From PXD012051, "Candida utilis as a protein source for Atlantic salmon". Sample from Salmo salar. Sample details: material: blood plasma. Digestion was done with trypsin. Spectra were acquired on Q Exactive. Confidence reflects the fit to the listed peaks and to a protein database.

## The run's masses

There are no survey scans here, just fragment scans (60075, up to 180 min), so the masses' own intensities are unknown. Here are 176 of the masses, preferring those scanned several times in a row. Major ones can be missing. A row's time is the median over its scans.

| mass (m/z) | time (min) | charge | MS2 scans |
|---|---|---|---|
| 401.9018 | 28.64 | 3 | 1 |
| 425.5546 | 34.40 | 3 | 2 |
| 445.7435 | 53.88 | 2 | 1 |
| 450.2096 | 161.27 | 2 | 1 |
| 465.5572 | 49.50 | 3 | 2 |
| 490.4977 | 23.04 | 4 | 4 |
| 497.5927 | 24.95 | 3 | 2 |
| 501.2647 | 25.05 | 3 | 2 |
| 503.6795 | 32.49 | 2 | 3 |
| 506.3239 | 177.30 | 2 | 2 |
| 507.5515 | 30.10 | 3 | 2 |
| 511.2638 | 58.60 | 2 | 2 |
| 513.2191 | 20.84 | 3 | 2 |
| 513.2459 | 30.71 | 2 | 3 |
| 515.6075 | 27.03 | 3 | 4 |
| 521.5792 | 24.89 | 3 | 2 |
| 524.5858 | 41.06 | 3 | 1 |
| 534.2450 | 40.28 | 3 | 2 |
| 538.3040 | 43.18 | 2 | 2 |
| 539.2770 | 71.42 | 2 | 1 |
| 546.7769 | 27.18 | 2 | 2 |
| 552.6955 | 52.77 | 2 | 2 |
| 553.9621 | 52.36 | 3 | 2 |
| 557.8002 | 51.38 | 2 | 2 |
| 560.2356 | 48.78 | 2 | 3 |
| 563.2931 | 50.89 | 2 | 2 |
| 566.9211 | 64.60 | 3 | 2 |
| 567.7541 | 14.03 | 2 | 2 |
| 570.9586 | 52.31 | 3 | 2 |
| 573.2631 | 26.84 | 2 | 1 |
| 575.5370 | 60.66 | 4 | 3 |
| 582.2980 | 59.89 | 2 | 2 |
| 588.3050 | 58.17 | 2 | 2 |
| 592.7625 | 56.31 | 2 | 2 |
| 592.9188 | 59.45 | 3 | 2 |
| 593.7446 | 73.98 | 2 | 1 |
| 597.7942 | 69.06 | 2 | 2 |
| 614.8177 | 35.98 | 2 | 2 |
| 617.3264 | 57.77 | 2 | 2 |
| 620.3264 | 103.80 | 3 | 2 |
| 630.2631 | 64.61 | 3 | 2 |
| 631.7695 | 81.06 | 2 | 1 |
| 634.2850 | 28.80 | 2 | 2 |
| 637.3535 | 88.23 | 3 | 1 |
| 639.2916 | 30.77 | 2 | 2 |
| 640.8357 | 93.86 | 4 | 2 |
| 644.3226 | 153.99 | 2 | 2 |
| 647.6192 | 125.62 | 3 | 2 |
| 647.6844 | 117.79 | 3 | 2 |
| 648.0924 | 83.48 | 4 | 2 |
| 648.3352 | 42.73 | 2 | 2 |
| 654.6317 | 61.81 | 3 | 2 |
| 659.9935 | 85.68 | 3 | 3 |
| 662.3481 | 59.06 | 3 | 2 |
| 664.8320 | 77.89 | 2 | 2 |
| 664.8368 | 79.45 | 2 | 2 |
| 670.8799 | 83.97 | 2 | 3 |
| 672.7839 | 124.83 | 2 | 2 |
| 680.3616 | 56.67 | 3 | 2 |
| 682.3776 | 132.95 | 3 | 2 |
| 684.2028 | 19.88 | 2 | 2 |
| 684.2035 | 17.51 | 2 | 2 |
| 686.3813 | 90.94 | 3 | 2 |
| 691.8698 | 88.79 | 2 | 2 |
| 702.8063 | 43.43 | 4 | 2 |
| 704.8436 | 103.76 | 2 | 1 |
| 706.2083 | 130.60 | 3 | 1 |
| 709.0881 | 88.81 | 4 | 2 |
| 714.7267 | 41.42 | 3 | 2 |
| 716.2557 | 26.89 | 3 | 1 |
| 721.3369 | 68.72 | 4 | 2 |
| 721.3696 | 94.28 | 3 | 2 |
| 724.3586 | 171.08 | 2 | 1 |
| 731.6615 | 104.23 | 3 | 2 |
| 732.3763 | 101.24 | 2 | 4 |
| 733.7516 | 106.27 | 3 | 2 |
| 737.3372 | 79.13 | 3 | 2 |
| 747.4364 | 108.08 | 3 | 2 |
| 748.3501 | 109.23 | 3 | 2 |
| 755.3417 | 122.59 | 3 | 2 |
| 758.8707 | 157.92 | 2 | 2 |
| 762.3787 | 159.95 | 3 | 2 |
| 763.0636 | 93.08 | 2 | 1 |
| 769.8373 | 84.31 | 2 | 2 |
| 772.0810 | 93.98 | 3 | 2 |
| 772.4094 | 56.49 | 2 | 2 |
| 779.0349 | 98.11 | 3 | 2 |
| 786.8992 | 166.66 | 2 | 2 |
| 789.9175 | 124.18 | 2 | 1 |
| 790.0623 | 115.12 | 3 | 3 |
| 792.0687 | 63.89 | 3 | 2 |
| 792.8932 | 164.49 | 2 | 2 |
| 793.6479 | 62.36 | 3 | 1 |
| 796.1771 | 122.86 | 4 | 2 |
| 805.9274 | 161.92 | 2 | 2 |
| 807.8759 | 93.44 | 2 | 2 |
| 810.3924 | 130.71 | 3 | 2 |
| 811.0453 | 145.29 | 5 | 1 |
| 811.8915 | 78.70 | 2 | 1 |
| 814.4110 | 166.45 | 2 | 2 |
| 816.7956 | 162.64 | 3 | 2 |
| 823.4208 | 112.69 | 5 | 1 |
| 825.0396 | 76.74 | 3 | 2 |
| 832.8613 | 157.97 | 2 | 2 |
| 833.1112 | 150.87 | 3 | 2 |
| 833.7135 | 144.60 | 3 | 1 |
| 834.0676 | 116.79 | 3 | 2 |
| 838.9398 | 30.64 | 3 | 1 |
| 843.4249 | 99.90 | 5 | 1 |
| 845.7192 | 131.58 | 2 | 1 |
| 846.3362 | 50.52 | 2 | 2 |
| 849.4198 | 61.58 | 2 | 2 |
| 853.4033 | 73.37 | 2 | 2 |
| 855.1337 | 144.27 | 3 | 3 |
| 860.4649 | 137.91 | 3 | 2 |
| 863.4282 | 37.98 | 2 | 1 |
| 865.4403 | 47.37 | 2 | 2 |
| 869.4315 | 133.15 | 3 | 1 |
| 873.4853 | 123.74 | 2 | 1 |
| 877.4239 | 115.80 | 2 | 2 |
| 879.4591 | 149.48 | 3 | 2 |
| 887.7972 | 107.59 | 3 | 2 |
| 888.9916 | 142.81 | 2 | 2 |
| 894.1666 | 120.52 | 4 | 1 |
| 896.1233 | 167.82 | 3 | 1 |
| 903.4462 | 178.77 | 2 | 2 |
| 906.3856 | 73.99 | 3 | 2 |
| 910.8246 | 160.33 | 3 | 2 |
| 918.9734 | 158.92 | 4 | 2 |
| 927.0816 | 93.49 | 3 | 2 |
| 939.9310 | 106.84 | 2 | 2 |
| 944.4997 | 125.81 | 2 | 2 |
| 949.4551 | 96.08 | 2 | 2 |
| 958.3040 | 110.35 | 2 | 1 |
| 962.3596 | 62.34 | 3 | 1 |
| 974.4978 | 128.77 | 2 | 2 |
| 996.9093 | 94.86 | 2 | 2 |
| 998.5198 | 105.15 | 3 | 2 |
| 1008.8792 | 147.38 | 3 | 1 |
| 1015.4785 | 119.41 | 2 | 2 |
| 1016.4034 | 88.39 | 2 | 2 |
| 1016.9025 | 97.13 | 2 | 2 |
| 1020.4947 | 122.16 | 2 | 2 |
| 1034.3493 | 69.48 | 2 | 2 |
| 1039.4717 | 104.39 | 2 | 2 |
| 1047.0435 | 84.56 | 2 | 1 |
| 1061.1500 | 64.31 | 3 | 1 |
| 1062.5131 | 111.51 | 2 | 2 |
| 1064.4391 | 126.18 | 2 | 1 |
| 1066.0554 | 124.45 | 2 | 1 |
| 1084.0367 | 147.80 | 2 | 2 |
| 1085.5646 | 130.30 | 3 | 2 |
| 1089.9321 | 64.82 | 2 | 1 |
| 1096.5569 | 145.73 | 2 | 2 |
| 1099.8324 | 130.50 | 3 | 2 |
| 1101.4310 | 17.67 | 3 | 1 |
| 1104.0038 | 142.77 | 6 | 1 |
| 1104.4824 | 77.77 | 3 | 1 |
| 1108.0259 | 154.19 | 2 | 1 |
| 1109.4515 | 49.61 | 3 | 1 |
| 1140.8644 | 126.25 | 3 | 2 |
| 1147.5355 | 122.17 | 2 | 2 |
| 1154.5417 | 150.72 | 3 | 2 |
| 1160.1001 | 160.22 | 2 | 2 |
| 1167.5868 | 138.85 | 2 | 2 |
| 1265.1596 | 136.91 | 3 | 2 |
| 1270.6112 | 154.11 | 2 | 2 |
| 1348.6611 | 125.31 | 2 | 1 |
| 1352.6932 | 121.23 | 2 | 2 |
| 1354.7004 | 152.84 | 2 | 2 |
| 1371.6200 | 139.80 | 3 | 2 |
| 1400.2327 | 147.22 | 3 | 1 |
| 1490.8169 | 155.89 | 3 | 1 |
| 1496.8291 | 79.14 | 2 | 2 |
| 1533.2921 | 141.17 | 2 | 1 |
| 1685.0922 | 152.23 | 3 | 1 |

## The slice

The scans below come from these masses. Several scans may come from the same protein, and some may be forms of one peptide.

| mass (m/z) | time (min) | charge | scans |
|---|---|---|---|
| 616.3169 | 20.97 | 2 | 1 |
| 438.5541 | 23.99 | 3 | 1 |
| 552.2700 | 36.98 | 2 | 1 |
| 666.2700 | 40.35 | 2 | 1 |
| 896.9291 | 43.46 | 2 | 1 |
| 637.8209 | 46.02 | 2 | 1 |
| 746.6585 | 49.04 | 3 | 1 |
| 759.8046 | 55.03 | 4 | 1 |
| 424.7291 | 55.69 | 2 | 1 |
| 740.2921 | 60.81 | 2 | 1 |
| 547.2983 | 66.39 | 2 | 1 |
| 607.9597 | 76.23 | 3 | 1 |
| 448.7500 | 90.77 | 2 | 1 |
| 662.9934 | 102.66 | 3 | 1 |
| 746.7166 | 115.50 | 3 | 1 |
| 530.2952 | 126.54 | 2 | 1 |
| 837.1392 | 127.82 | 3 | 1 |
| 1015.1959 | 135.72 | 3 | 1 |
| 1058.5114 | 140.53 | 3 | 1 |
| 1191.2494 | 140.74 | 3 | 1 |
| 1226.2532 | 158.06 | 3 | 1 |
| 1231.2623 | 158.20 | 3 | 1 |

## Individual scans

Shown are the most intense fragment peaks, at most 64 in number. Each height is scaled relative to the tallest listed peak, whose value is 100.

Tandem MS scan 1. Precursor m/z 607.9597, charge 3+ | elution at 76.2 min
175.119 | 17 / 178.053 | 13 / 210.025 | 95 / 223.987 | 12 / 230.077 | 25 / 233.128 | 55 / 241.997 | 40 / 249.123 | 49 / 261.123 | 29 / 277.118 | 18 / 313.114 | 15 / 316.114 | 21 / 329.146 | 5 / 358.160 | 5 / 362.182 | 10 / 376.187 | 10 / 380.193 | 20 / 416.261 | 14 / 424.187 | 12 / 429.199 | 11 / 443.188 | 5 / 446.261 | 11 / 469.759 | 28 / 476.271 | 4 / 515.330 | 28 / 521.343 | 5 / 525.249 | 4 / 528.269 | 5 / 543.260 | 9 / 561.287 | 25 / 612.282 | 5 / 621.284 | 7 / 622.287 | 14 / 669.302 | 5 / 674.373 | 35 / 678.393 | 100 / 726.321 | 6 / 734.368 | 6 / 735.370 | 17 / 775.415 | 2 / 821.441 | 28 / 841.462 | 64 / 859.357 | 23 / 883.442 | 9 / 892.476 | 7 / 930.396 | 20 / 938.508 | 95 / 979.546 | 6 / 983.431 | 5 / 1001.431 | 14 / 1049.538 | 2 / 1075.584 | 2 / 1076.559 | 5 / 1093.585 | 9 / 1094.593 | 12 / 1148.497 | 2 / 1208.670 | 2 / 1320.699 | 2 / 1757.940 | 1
Best hit: ELHYSGGDAAFLDEAVK
Est. probability: 99%
Matched peaks: y4 446.261, y5 561.287, y6 674.373, y7 821.441, y8 892.476, b3 380.193, b4 543.260, b8 859.357, b9 930.396, b10 1001.431, b11 1148.497, b3-H2O 362.182, b4-H2O 525.249, b5-H2O 612.282, b6-H2O 669.302, b7-H2O 726.321, b12-H2O²⁺ 622.287, internal-GGD 230.077, internal-DEA 316.114, internal-LDE 358.160, internal-FLD 376.187, internal-LDEA 429.199

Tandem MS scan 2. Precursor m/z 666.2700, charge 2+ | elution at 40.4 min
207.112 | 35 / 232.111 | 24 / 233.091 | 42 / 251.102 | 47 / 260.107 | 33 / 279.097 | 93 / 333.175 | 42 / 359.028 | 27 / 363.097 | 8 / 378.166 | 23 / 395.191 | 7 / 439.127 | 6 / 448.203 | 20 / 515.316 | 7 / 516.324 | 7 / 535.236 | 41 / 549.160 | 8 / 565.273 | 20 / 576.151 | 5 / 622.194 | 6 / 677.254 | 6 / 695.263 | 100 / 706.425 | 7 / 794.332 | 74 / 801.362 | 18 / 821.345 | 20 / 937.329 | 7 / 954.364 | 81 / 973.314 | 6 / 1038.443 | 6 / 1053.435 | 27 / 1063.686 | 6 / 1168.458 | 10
Best hit: YDVC(cam)VC(cam)SDGEK
Est. probability: 90%
Matched peaks: y3 333.175, y4 448.203, y5 535.236, y6 695.263, y7 794.332, y8 954.364, y9 1053.435, y10 1168.458, b2 279.097, b3 378.166, y6-H2O 677.254, y8-NH3 937.329, a2 251.102, internal-VC(cam)-CO 232.111, internal-VC(cam) 260.107, internal-C(cam)SD 363.097

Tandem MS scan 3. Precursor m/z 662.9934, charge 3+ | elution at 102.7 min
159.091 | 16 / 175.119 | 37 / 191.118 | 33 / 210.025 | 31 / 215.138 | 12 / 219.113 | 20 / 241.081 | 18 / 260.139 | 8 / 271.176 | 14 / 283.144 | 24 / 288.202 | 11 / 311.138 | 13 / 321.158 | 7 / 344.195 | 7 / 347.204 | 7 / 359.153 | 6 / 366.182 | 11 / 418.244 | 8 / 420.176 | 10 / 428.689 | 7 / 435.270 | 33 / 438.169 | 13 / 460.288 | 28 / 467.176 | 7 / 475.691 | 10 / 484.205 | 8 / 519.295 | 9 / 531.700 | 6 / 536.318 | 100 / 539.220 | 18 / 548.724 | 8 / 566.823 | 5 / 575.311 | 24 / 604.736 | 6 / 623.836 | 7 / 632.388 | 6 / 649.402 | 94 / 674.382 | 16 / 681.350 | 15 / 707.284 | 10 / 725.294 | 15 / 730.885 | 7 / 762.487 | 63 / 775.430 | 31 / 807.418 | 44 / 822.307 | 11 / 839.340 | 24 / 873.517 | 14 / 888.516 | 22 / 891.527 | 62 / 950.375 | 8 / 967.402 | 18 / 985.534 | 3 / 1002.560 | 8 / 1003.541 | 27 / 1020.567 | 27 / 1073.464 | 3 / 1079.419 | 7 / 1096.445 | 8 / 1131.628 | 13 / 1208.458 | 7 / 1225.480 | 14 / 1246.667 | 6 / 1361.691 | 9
Best hit: NGEHTWNQEELLTFLR
Est. probability: 99%
Matched peaks: y1 175.119, y2 288.202, y3 435.270, y4 536.318, y5 649.402, y6 762.487, y7 891.527, y8 1020.567, b4 438.169, b5 539.220, b6 725.294, b7 839.340, b7²⁺ 420.176, b8 967.402, b8²⁺ 484.205, b9 1096.445, b9²⁺ 548.724, b10 1225.480, y2-NH3 271.176, y3-NH3 418.244, y4-NH3 519.295, y7-H2O 873.517, y8-H2O 1002.560, y8-NH3 1003.541, b6-H2O 707.284, b7-NH3 822.307, b8-NH3 950.375, b8-NH3²⁺ 475.691, b9-NH3 1079.419, b10-NH3 1208.458, b10-NH3²⁺ 604.736, internal-LT 215.138, immonium W 159.091

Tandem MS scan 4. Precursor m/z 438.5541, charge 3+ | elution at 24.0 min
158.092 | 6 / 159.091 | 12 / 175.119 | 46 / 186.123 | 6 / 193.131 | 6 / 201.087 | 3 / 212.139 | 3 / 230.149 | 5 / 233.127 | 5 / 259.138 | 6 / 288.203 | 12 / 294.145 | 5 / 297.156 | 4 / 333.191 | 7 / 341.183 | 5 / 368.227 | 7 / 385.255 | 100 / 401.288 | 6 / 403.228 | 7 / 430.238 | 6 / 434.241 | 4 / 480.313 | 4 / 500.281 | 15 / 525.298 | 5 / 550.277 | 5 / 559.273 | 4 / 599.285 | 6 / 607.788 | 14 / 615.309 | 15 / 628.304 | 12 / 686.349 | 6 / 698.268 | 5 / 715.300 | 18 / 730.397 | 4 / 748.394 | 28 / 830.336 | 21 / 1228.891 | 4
Best hit: VDREQADDPIR
Est. probability: 99%
Matched peaks: y1 175.119, y2 288.203, y3 385.255, y3²⁺ 193.131, y4 500.281, y5 615.309, y6 686.349, y9²⁺ 550.277, y10²⁺ 607.788, b5 628.304, y1-NH3 158.092, y3-NH3 368.227

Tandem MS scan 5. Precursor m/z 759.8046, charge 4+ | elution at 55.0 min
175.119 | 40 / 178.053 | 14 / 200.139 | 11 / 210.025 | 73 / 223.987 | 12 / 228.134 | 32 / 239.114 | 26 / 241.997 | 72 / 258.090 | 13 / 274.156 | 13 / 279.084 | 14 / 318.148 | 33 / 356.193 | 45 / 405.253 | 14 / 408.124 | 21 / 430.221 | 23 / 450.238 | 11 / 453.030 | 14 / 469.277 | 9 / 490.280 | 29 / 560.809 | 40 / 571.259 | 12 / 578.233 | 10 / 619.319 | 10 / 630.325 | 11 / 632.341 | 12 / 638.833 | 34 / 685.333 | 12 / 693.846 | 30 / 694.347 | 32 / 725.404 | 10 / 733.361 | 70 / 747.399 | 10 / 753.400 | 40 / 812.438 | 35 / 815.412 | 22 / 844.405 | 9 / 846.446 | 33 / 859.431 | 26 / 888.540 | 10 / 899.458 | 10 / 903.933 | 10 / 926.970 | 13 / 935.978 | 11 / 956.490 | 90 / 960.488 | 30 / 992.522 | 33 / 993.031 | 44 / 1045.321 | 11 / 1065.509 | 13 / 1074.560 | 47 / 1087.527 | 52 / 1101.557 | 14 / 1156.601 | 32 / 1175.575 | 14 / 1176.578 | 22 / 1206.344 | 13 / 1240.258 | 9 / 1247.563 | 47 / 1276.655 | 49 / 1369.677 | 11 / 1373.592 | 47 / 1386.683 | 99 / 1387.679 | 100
Best hit: VQDNC(cam)GC(cam)HWDC(cam)PC(cam)VC(cam)MGSSTNHVVR as its M+1 isotope
Est. probability: 85%
Runners-up: something else [15%]
Matched peaks: y1 175.119, y6 725.404, y7 812.438, y8²⁺ 450.238, y9 956.490, y10 1087.527, y11 1247.563, b2 228.134, a2 200.139

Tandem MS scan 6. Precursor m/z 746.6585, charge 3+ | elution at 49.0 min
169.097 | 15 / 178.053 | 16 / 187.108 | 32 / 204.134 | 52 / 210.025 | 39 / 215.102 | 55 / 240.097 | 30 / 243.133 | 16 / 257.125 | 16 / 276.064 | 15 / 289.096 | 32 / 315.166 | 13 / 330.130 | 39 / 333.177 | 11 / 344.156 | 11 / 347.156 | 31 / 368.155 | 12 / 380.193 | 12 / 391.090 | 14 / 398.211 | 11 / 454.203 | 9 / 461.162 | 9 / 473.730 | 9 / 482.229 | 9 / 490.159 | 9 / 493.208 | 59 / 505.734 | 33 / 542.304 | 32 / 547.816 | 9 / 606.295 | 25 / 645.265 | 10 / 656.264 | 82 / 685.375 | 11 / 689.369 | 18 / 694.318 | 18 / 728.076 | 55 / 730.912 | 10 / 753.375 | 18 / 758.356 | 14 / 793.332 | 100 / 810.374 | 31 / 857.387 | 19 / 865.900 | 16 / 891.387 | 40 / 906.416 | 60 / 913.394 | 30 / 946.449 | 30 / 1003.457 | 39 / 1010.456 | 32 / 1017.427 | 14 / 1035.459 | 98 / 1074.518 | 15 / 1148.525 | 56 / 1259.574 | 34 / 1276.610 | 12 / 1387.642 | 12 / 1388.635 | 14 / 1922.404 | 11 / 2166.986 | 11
Best hit: VDDC(cam)QSQQQIELHYC(cam)EGK as its M+1 isotope
Est. probability: 99%
Matched peaks: y2 204.134, y3 333.177, y4 493.208, y5 656.264, y6 793.332, y7 906.416, y8 1035.459, y9 1148.525, y10 1276.610, y13²⁺ 810.374, b2 215.102, b3 330.130, b4 490.159, b16²⁺ 1017.427, y3-H2O 315.166, y10-NH3 1259.574, y11-NH3 1387.642, y11-NH3²⁺ 694.318, y12-NH3²⁺ 758.356, y14-NH3²⁺ 865.900, a2 187.108, internal-IE 243.133, internal-QQ 257.125, internal-DC(cam) 276.064, internal-C(cam)Q 289.096, internal-QSQ 344.156, internal-ELH 380.193, internal-DDC(cam) 391.090, internal-HYC(cam) 461.162, y11-NH3 iso1 1388.635

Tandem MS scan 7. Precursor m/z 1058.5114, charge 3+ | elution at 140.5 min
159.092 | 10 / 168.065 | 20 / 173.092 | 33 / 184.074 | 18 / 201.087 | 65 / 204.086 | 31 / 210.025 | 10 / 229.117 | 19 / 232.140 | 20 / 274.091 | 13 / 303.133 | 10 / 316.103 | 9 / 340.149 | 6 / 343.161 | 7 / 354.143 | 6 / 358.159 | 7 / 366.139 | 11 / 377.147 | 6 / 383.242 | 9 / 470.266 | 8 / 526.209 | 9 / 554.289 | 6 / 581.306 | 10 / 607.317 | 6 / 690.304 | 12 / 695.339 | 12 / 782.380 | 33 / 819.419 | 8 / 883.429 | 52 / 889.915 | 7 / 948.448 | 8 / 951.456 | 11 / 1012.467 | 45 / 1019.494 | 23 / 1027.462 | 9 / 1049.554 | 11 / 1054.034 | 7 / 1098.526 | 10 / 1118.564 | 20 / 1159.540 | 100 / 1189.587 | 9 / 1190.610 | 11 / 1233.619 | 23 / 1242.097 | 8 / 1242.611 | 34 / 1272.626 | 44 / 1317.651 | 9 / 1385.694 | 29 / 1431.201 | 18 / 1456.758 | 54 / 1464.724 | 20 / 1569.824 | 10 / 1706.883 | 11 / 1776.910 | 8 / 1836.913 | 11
Best hit: AEIDNFFETN(deam)GVEHLALIFETSNSYVGR
Est. probability: 80%
Runners-up: something else [20%]
Matched peaks: y2 232.140, y5 581.306, y6 695.339, y7 782.380, y8 883.429, y9 1012.467, y10 1159.540, y11 1272.626, y12 1385.694, y13 1456.758, y14 1569.824, y15 1706.883, y19²⁺ 1054.034, y22²⁺ 1242.611, b2 201.087, b6 690.304, b17²⁺ 951.456, y22-H2O²⁺ 1233.619, b5-NH3 526.209, a2 173.092, internal-ID 229.117, internal-EID-H2O 340.149, internal-IDN 343.161, internal-EID 358.159, internal-DNF 377.147

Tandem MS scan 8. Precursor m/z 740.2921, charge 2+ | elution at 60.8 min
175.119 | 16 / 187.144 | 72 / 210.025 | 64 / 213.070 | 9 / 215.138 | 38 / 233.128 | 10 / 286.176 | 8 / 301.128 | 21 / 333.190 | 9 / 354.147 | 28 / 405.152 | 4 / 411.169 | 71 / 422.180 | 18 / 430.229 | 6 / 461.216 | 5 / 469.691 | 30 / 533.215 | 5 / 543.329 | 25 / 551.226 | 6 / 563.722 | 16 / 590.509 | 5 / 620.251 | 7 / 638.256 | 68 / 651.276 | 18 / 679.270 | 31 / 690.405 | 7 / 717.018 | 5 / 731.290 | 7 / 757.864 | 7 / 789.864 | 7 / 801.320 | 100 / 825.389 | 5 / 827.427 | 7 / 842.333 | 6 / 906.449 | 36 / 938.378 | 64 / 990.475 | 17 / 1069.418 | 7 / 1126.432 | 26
Best hit: C(pyrocam)PIGMHYSEC(cam)SR
Est. probability: 70%
Runners-up: something else [30%]
Matched peaks: y1 175.119, y3 422.180, y4 551.226, y5 638.256, y6 801.320, y7 938.378, y7²⁺ 469.691, y8 1069.418, y9 1126.432, y9²⁺ 563.722, b3 354.147, b4 411.169, b6 679.270, b7 842.333, y3-NH3 405.152, y4-H2O 533.215, y5-H2O 620.251, a2 213.070, a6 651.276, parent-H2O²⁺ 731.290, internal-HY 301.128

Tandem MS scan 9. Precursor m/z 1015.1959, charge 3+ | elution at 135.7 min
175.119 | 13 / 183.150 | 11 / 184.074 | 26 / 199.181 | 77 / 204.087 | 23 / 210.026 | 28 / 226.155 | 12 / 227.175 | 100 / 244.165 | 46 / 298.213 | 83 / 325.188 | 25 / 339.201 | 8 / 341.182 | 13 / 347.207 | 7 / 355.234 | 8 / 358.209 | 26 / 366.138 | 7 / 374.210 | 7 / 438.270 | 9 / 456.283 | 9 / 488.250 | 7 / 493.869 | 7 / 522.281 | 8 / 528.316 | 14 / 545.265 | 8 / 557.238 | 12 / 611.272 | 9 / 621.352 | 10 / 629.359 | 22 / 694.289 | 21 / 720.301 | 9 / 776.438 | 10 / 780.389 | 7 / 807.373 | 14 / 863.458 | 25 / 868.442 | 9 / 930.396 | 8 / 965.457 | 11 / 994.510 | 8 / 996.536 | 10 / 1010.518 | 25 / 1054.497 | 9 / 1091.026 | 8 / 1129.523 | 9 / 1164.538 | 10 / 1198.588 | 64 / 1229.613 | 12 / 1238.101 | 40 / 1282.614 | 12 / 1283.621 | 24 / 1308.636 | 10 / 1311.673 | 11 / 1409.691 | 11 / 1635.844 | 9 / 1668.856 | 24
Best hit: LIALGTPGTWDHITQQIGMFSFTGLNPK
Est. probability: 90%
Matched peaks: y2 244.165, y3 358.209, y5 528.316, y6 629.359, y7 776.438, y8 863.458, y9 1010.518, y11 1198.588, y12 1311.673, y15 1668.856, y22²⁺ 1238.101, b2 227.175, b3 298.213, y2-H2O 226.155, y3-NH3 341.182, y22-NH3²⁺ 1229.613, y24-NH3²⁺ 1308.636, a2 199.181, internal-LNP 325.188, internal-IALG 355.234, internal-PGTWD 557.238, internal-PGTWDH 694.289

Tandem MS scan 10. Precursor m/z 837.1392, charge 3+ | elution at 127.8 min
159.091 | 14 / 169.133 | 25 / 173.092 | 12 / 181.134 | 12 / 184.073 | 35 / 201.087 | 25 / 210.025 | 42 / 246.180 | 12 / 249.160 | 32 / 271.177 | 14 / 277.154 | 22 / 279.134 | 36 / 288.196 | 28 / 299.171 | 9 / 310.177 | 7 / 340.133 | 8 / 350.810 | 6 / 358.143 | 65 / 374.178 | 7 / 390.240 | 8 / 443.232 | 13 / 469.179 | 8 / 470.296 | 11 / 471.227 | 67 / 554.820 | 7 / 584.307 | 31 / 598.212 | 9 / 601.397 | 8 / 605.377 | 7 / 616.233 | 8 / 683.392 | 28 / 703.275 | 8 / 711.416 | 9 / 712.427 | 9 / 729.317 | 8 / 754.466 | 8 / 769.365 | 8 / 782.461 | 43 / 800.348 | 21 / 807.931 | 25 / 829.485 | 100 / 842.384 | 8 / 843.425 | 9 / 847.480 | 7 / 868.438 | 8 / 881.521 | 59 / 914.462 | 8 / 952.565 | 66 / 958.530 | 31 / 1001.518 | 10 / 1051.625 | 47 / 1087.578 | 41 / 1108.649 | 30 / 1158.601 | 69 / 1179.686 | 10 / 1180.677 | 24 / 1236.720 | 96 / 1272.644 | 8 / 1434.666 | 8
Best hit: YILLAHAVAVGAGIAEDPM(ox)EIIVK
Est. probability: 85%
Runners-up: something else [15%]
Matched peaks: y2 246.180, y5 601.397, b2 277.154, b3 390.240, b6 711.416, b7 782.461, b8 881.521, b9 952.565, b10 1051.625, b11 1108.649, b11²⁺ 554.820, b12 1179.686, b13 1236.720, a2 249.160, internal-AVGA 299.171

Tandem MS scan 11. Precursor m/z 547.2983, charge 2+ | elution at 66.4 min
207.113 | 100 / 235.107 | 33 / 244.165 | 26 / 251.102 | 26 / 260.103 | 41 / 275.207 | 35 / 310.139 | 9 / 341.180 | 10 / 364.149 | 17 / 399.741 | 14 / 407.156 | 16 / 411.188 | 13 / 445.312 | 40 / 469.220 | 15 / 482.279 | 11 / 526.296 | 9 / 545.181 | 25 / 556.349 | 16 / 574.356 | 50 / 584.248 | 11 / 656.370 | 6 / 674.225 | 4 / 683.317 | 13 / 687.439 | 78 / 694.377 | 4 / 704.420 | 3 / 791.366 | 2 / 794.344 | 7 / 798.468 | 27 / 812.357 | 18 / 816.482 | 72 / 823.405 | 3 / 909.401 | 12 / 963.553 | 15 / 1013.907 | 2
Best hit: NYELEGKIK
Est. probability: 99%
Matched peaks: y4 445.312, y5 574.356, y6 687.439, y7 816.482, b3 407.156, y5-H2O 556.349, y7-H2O 798.468, y7-H2O²⁺ 399.741, b2-H2O 260.103

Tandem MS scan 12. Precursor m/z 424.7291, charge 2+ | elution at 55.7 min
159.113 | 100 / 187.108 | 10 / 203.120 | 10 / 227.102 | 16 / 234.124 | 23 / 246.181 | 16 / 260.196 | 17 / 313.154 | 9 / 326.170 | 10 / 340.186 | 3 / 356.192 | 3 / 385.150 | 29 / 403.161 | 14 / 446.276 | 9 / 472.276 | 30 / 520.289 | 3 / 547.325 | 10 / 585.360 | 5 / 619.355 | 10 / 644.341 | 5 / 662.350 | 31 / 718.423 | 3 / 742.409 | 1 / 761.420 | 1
Best hit: SVDTWLK
Est. probability: 99%
Matched peaks: y2 260.196, y3 446.276, y4 547.325, y5 662.350, y6 761.420, b2 187.108, y5-H2O 644.341, a2 159.113, internal-DTW-H2O 385.150, internal-DTW 403.161

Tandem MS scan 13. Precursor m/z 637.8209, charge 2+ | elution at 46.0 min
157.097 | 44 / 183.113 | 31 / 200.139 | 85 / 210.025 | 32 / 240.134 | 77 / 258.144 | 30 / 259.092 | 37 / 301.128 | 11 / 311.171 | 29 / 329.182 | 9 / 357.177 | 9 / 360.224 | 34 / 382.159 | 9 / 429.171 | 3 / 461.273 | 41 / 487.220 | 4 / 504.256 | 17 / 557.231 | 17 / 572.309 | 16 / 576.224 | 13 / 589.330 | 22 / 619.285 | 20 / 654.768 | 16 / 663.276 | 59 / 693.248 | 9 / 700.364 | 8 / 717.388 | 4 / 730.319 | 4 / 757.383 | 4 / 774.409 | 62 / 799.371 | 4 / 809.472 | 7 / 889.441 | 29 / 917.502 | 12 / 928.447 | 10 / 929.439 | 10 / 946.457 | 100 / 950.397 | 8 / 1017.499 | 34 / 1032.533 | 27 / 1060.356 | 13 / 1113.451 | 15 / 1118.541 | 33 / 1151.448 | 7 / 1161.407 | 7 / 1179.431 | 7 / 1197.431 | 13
Best hit: (carb)-ITAGDGQQTGGVK
Est. probability: 90%
Matched peaks: y4 360.224, y5 461.273, y6 589.330, y7 717.388, y8 774.409, y9 889.441, y10 946.457, y11 1017.499, y12 1118.541, b1 157.097, b2 258.144, b3 329.182, y7-NH3 700.364, y8-NH3 757.383, y10-H2O 928.447, y10-NH3 929.439, b2-H2O 240.134, b3-H2O 311.171, internal-DGQQ 429.171

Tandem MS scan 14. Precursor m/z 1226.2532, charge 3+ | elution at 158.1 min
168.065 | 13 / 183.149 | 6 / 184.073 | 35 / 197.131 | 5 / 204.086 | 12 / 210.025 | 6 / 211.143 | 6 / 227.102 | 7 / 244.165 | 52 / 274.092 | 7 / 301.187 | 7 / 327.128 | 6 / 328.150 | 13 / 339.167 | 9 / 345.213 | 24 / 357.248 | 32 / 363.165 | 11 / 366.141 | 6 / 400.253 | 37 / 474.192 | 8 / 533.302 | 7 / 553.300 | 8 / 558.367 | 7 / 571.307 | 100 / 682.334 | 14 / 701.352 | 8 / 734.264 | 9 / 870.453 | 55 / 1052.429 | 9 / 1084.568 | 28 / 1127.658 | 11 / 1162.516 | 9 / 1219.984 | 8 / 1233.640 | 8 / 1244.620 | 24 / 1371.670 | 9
Best hit: AYQLNSVSELPDNFMEVTDYLC(cam)TLGLEPETPK as its M+3 isotope
Est. probability: 55%
Runners-up: something else [45%]
Matched peaks: y2 244.165, y3 345.213, y5 571.307, y8 870.453, y11 1244.620, b3 363.165, y5-H2O 553.300, y6-H2O 682.334, internal-LP-CO 183.149, internal-LP 211.143, internal-EP 227.102, internal-PDN 327.128, internal-PET 328.150

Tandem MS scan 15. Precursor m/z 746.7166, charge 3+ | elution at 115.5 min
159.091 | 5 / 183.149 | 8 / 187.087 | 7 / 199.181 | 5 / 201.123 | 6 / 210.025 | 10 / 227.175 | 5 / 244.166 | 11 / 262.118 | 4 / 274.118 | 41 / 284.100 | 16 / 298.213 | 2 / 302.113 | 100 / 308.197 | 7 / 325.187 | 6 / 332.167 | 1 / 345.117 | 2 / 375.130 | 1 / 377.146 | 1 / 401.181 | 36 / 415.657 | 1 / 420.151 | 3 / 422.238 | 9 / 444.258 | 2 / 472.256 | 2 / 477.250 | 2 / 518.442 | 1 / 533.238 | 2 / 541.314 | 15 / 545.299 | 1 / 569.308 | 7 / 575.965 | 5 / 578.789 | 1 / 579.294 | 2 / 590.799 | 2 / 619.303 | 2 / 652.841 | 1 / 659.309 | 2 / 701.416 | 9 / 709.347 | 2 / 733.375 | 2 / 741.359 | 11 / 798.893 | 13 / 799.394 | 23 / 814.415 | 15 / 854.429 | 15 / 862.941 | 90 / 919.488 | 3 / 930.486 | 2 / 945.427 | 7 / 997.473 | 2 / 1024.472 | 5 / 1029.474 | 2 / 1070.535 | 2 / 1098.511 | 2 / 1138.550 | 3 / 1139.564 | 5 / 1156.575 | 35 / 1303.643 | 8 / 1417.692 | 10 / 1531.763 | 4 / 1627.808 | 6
Best hit: DWVIPPINFPENDRGPFPK
Est. probability: 99%
Matched peaks: y2 244.166, y5 545.299, y6 701.416, y8 930.486, y10 1156.575, y10²⁺ 578.789, y11 1303.643, y12 1417.692, y12²⁺ 709.347, y14 1627.808, y14²⁺ 814.415, y15²⁺ 862.941, y16²⁺ 919.488, b2 302.113, b3 401.181, y10-H2O 1138.550, y10-NH3 1139.564, y15-NH3²⁺ 854.429, b2-H2O 284.100, a2 274.118, internal-NF 262.118, internal-IPP 308.197, internal-PIN 325.187, internal-PPIN 422.238, internal-PINF 472.256, internal-PPINF 569.308, immonium W 159.091

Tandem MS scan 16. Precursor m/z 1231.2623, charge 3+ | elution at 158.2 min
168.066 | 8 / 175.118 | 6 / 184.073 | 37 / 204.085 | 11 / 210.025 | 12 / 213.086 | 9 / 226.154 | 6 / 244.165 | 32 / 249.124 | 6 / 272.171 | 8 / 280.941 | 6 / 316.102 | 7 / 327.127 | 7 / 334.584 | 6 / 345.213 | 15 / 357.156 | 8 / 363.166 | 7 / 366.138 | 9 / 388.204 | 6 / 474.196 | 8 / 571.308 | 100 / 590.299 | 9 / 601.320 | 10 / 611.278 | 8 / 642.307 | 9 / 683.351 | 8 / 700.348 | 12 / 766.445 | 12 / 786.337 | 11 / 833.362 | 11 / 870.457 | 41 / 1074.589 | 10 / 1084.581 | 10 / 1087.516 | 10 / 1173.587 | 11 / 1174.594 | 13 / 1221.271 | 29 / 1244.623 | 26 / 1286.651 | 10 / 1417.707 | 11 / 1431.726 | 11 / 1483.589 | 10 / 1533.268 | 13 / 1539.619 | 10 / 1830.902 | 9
Best hit: AYQLNSVSELPDNFM(ox)EVTDYLC(cam)TLGLEPETPK as its M+2 isotope
Est. probability: 75%
Runners-up: AYQLNSVSELPDN(deam)FM(ox)EVTDYLC(cam)TLGLEPETPK as its M+1 isotope [5%]; something else [20%]
The 1 Da shift has two readings: isotope or deamidation.
Matched peaks for the leading candidate: y2 244.165, y3 345.213, y5 571.308, y6 700.348, y8 870.457, y10 1084.581, y11 1244.623, b3 363.166, b5 590.299, y2-H2O 226.154, internal-PD 213.086, internal-PDN 327.127, internal-PDNF 474.196

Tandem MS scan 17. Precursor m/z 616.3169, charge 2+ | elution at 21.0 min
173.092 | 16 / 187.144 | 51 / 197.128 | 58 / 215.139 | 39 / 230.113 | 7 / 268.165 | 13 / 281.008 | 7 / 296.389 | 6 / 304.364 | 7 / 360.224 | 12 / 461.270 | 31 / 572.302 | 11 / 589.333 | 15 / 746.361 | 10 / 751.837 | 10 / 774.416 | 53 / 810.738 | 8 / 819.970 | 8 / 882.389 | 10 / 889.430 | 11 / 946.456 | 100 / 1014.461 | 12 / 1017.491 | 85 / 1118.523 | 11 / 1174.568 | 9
Against scan 13, the neutral mass is about 43.01 Da lighter. Shared peaks include that scan's y4, y5, y6, y8, y9, y10, y11 and y12. Shifted by that mass: scan 13's b2 to 215.139.
Best hit: ITAGDGQQTGGVK
Est. probability: 99%
Matched peaks: y4 360.224, y5 461.270, y6 589.333, y8 774.416, y9 889.430, y10 946.456, y11 1017.491, y12 1118.523, b2 215.139, y6-NH3 572.302, b2-H2O 197.128, b3-H2O 268.165, a2 187.144, internal-TA 173.092, internal-QT 230.113

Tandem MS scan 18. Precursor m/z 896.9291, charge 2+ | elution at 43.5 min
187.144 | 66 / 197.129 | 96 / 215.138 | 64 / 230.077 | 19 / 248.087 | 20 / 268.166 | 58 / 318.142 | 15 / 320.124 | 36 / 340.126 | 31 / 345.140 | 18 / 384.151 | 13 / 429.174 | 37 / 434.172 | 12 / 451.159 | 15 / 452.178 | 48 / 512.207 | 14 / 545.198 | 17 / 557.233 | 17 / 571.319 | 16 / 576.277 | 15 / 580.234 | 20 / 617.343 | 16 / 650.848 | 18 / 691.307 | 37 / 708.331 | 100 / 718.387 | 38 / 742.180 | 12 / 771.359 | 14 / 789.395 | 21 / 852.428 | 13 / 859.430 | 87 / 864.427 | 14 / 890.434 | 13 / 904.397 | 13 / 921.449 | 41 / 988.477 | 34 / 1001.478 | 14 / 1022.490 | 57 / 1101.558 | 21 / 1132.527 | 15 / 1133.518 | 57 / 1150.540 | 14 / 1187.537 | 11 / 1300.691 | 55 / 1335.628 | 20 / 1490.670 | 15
Compared with scan 17, this peptide measures about 561.22 Da heavier. Shared peaks include scan 17's b2. Moved by the same mass: that scan's y4 to 921.449 (y9 here), y5 to 1022.490 (y10 here), y6 to 1150.540 (y11 here), y8 to 1335.628 (y13 here).
Best hit: ITAGDGQQTGGVKQFGDN
Est. probability: 99%
Matched peaks: y2 248.087, y4 452.178, y5 580.234, y6 708.331, y8 864.427, y9 921.449, y10 1022.490, y11 1150.540, y13 1335.628, b2 215.138, b8 771.359, y2-H2O 230.077, y4-H2O 434.172, y6-NH3 691.307, y7-H2O 789.395, y11-H2O 1132.527, y11-NH3 1133.518, b2-H2O 197.129, b3-H2O 268.166, a2 187.144, internal-FGD 320.124, internal-TAGD 345.140, internal-DGQQ 429.174

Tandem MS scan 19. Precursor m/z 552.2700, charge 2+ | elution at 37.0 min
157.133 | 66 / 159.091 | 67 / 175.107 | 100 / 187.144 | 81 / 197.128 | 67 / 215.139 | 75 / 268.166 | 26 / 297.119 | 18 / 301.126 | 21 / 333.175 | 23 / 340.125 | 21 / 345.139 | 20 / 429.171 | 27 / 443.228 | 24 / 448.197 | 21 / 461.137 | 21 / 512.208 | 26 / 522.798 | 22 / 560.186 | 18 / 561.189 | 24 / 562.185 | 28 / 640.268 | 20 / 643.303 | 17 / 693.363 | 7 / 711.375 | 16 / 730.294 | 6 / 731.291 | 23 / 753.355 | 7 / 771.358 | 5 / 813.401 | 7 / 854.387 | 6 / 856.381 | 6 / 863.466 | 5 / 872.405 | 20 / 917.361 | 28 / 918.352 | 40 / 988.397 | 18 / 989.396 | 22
Relative to scan 18, this peptide measures about 689.32 Da lighter. The peaks in common include scan 18's b2 and b8. Moved by the same mass: that scan's y8 to 175.107 (y2 here), y10 to 333.175 (y4 here).
Best hit: ITAGDGQQTGGV
Est. probability: 90%
Matched peaks: y2 175.107, y4 333.175, b2 215.139, b7 643.303, b8 771.358, b9 872.405, y5-H2O 443.228, b2-H2O 197.128, b3-H2O 268.166, b8-H2O 753.355, b9-H2O 854.387, a2 187.144, internal-TAGD 345.139, internal-DGQQ 429.171

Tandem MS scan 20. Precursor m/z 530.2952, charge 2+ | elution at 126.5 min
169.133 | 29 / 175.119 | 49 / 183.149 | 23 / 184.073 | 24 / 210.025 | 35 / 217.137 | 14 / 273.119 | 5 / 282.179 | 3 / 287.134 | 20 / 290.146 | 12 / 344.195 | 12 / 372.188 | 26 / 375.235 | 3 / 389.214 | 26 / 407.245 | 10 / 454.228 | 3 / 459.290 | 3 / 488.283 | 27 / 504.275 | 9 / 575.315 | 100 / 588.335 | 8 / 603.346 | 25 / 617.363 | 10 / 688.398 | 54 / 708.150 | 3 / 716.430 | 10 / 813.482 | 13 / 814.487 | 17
Best hit: (pyro)-QFILSVVDR
Est. probability: 99%
Matched peaks: y1 175.119, y2 290.146, y3 389.214, y4 488.283, y5 575.315, y6 688.398, b3 372.188, y2-NH3 273.119, a3 344.195

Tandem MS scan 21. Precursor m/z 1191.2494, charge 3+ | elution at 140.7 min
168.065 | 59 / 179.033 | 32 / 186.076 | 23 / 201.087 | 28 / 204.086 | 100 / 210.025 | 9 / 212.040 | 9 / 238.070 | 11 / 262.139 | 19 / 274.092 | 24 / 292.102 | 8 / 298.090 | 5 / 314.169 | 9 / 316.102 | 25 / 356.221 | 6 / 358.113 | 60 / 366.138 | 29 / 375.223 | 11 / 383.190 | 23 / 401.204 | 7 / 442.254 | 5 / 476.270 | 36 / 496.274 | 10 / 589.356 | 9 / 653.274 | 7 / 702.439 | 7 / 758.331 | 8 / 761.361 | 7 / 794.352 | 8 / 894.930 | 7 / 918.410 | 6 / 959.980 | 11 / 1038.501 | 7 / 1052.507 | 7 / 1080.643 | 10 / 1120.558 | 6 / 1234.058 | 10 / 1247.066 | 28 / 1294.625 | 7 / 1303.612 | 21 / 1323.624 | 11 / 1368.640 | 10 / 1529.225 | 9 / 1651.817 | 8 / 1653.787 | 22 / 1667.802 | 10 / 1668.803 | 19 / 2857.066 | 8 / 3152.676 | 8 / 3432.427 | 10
Best hit: AELSLLGSHGDQDNTLHLN(deam)SMEELMMLLTLDK as its M+2 isotope
Est. probability: 85%
Runners-up: something else [15%]
Matched peaks: y2 262.139, y3 375.223, y4 476.270, y5 589.356, y6 702.439, y14 1668.803, y16²⁺ 959.980, b2 201.087, b3 314.169, b4 401.204, b13 1323.624, b16 1651.817, b17²⁺ 894.930, b20²⁺ 1052.507, b23²⁺ 1247.066, b24²⁺ 1303.612, b4-H2O 383.190, b5-H2O 496.274, b24-H2O²⁺ 1294.625

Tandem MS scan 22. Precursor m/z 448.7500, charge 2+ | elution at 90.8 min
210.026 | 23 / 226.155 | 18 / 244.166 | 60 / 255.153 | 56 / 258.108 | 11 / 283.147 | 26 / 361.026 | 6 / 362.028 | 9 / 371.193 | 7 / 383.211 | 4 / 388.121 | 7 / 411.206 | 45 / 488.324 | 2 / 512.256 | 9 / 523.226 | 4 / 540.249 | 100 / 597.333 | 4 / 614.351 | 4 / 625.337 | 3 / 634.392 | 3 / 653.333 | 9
Best hit: unknown

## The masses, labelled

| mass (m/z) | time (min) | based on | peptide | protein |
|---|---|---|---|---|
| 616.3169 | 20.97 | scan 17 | ITAGDGQQTGGVK | fgg |
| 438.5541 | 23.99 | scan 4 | VDREQADDPIR | tgfbi |
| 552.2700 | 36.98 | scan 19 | ITAGDGQQTGGV | fgg |
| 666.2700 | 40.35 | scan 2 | YDVC(cam)VC(cam)SDGEK | vwf |
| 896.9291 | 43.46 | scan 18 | ITAGDGQQTGGVKQFGDN | fgg |
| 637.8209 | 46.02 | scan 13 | (carb)-ITAGDGQQTGGVK | fgg |
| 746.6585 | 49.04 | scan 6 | VDDC(cam)QSQQQIELHYC(cam)EGK as its M+1 isotope | vwf |
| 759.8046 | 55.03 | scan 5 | VQDNC(cam)GC(cam)HWDC(cam)PC(cam)VC(cam)MGSSTNHVVR as its M+1 isotope | vwf |
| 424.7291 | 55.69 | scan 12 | SVDTWLK | Sulfhydryl oxidase (A0A1S3PBL0) |
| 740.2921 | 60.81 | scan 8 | C(pyrocam)PIGMHYSEC(cam)SR (uncertain) | vwf, if the peptide is right |
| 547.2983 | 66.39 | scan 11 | NYELEGKIK | KRT10 of Homo sapiens (or a close relative), a contaminant |
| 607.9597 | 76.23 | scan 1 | ELHYSGGDAAFLDEAVK | vwf |
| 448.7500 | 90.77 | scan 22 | unknown | - |
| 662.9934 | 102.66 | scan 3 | NGEHTWNQEELLTFLR | Sulfhydryl oxidase (A0A1S3PBL0) |
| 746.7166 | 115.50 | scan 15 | DWVIPPINFPENDRGPFPK | Cadherin-1 (A0A1S3PUT7) |
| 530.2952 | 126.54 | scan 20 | (pyro)-QFILSVVDR | vwf |
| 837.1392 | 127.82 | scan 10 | YILLAHAVAVGAGIAEDPM(ox)EIIVK | Cadherin-1 (A0A1S3PUT7) |
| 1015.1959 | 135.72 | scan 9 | LIALGTPGTWDHITQQIGMFSFTGLNPK | Aspartate aminotransferase (A0ABM3CJZ4) |
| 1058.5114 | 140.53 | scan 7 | AEIDNFFETN(deam)GVEHLALIFETSNSYVGR (uncertain) | Sulfhydryl oxidase (A0A1S3PBL0), if the peptide is right |
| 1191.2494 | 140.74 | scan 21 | AELSLLGSHGDQDNTLHLN(deam)SMEELMMLLTLDK as its M+2 isotope | vwf |
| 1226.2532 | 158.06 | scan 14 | AYQLNSVSELPDNFMEVTDYLC(cam)TLGLEPETPK as its M+3 isotope (uncertain) | vwf, if the peptide is right |
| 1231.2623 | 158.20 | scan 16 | AYQLNSVSELPDNFM(ox)EVTDYLC(cam)TLGLEPETPK as its M+2 isotope (uncertain) | vwf |

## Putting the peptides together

- Scans 1, 2, 5, 6, 16, 20 and 21: 7 peptides of von Willebrand factor (vwf, A0ABM3CDC4). These scans cover residues 609-619, 1291-1299, 1336-1352, 1423-1454, 1892-1923, 1995-2019 and 2815-2832 of its 2891 residues. Scans 8 and 14 may belong here too.
- Scans 3 and 12: 2 peptides of Sulfhydryl oxidase (LOC106584316, A0A1S3PBL0). These scans cover residues 363-369 and 523-538 of its 812 residues. Scan 7 may belong here too.
- Scans 10 and 15: 2 peptides of Cadherin-1 (LOC106587268, A0A1S3PUT7). These scans cover residues 160-178 and 233-256 of its 881 residues.
- Scans 13, 17, 18 and 19: 3 peptides of Fibrinogen gamma chain (fgg, A0A1S3RF10). These scans cover residues 412-429 of its 429 residues.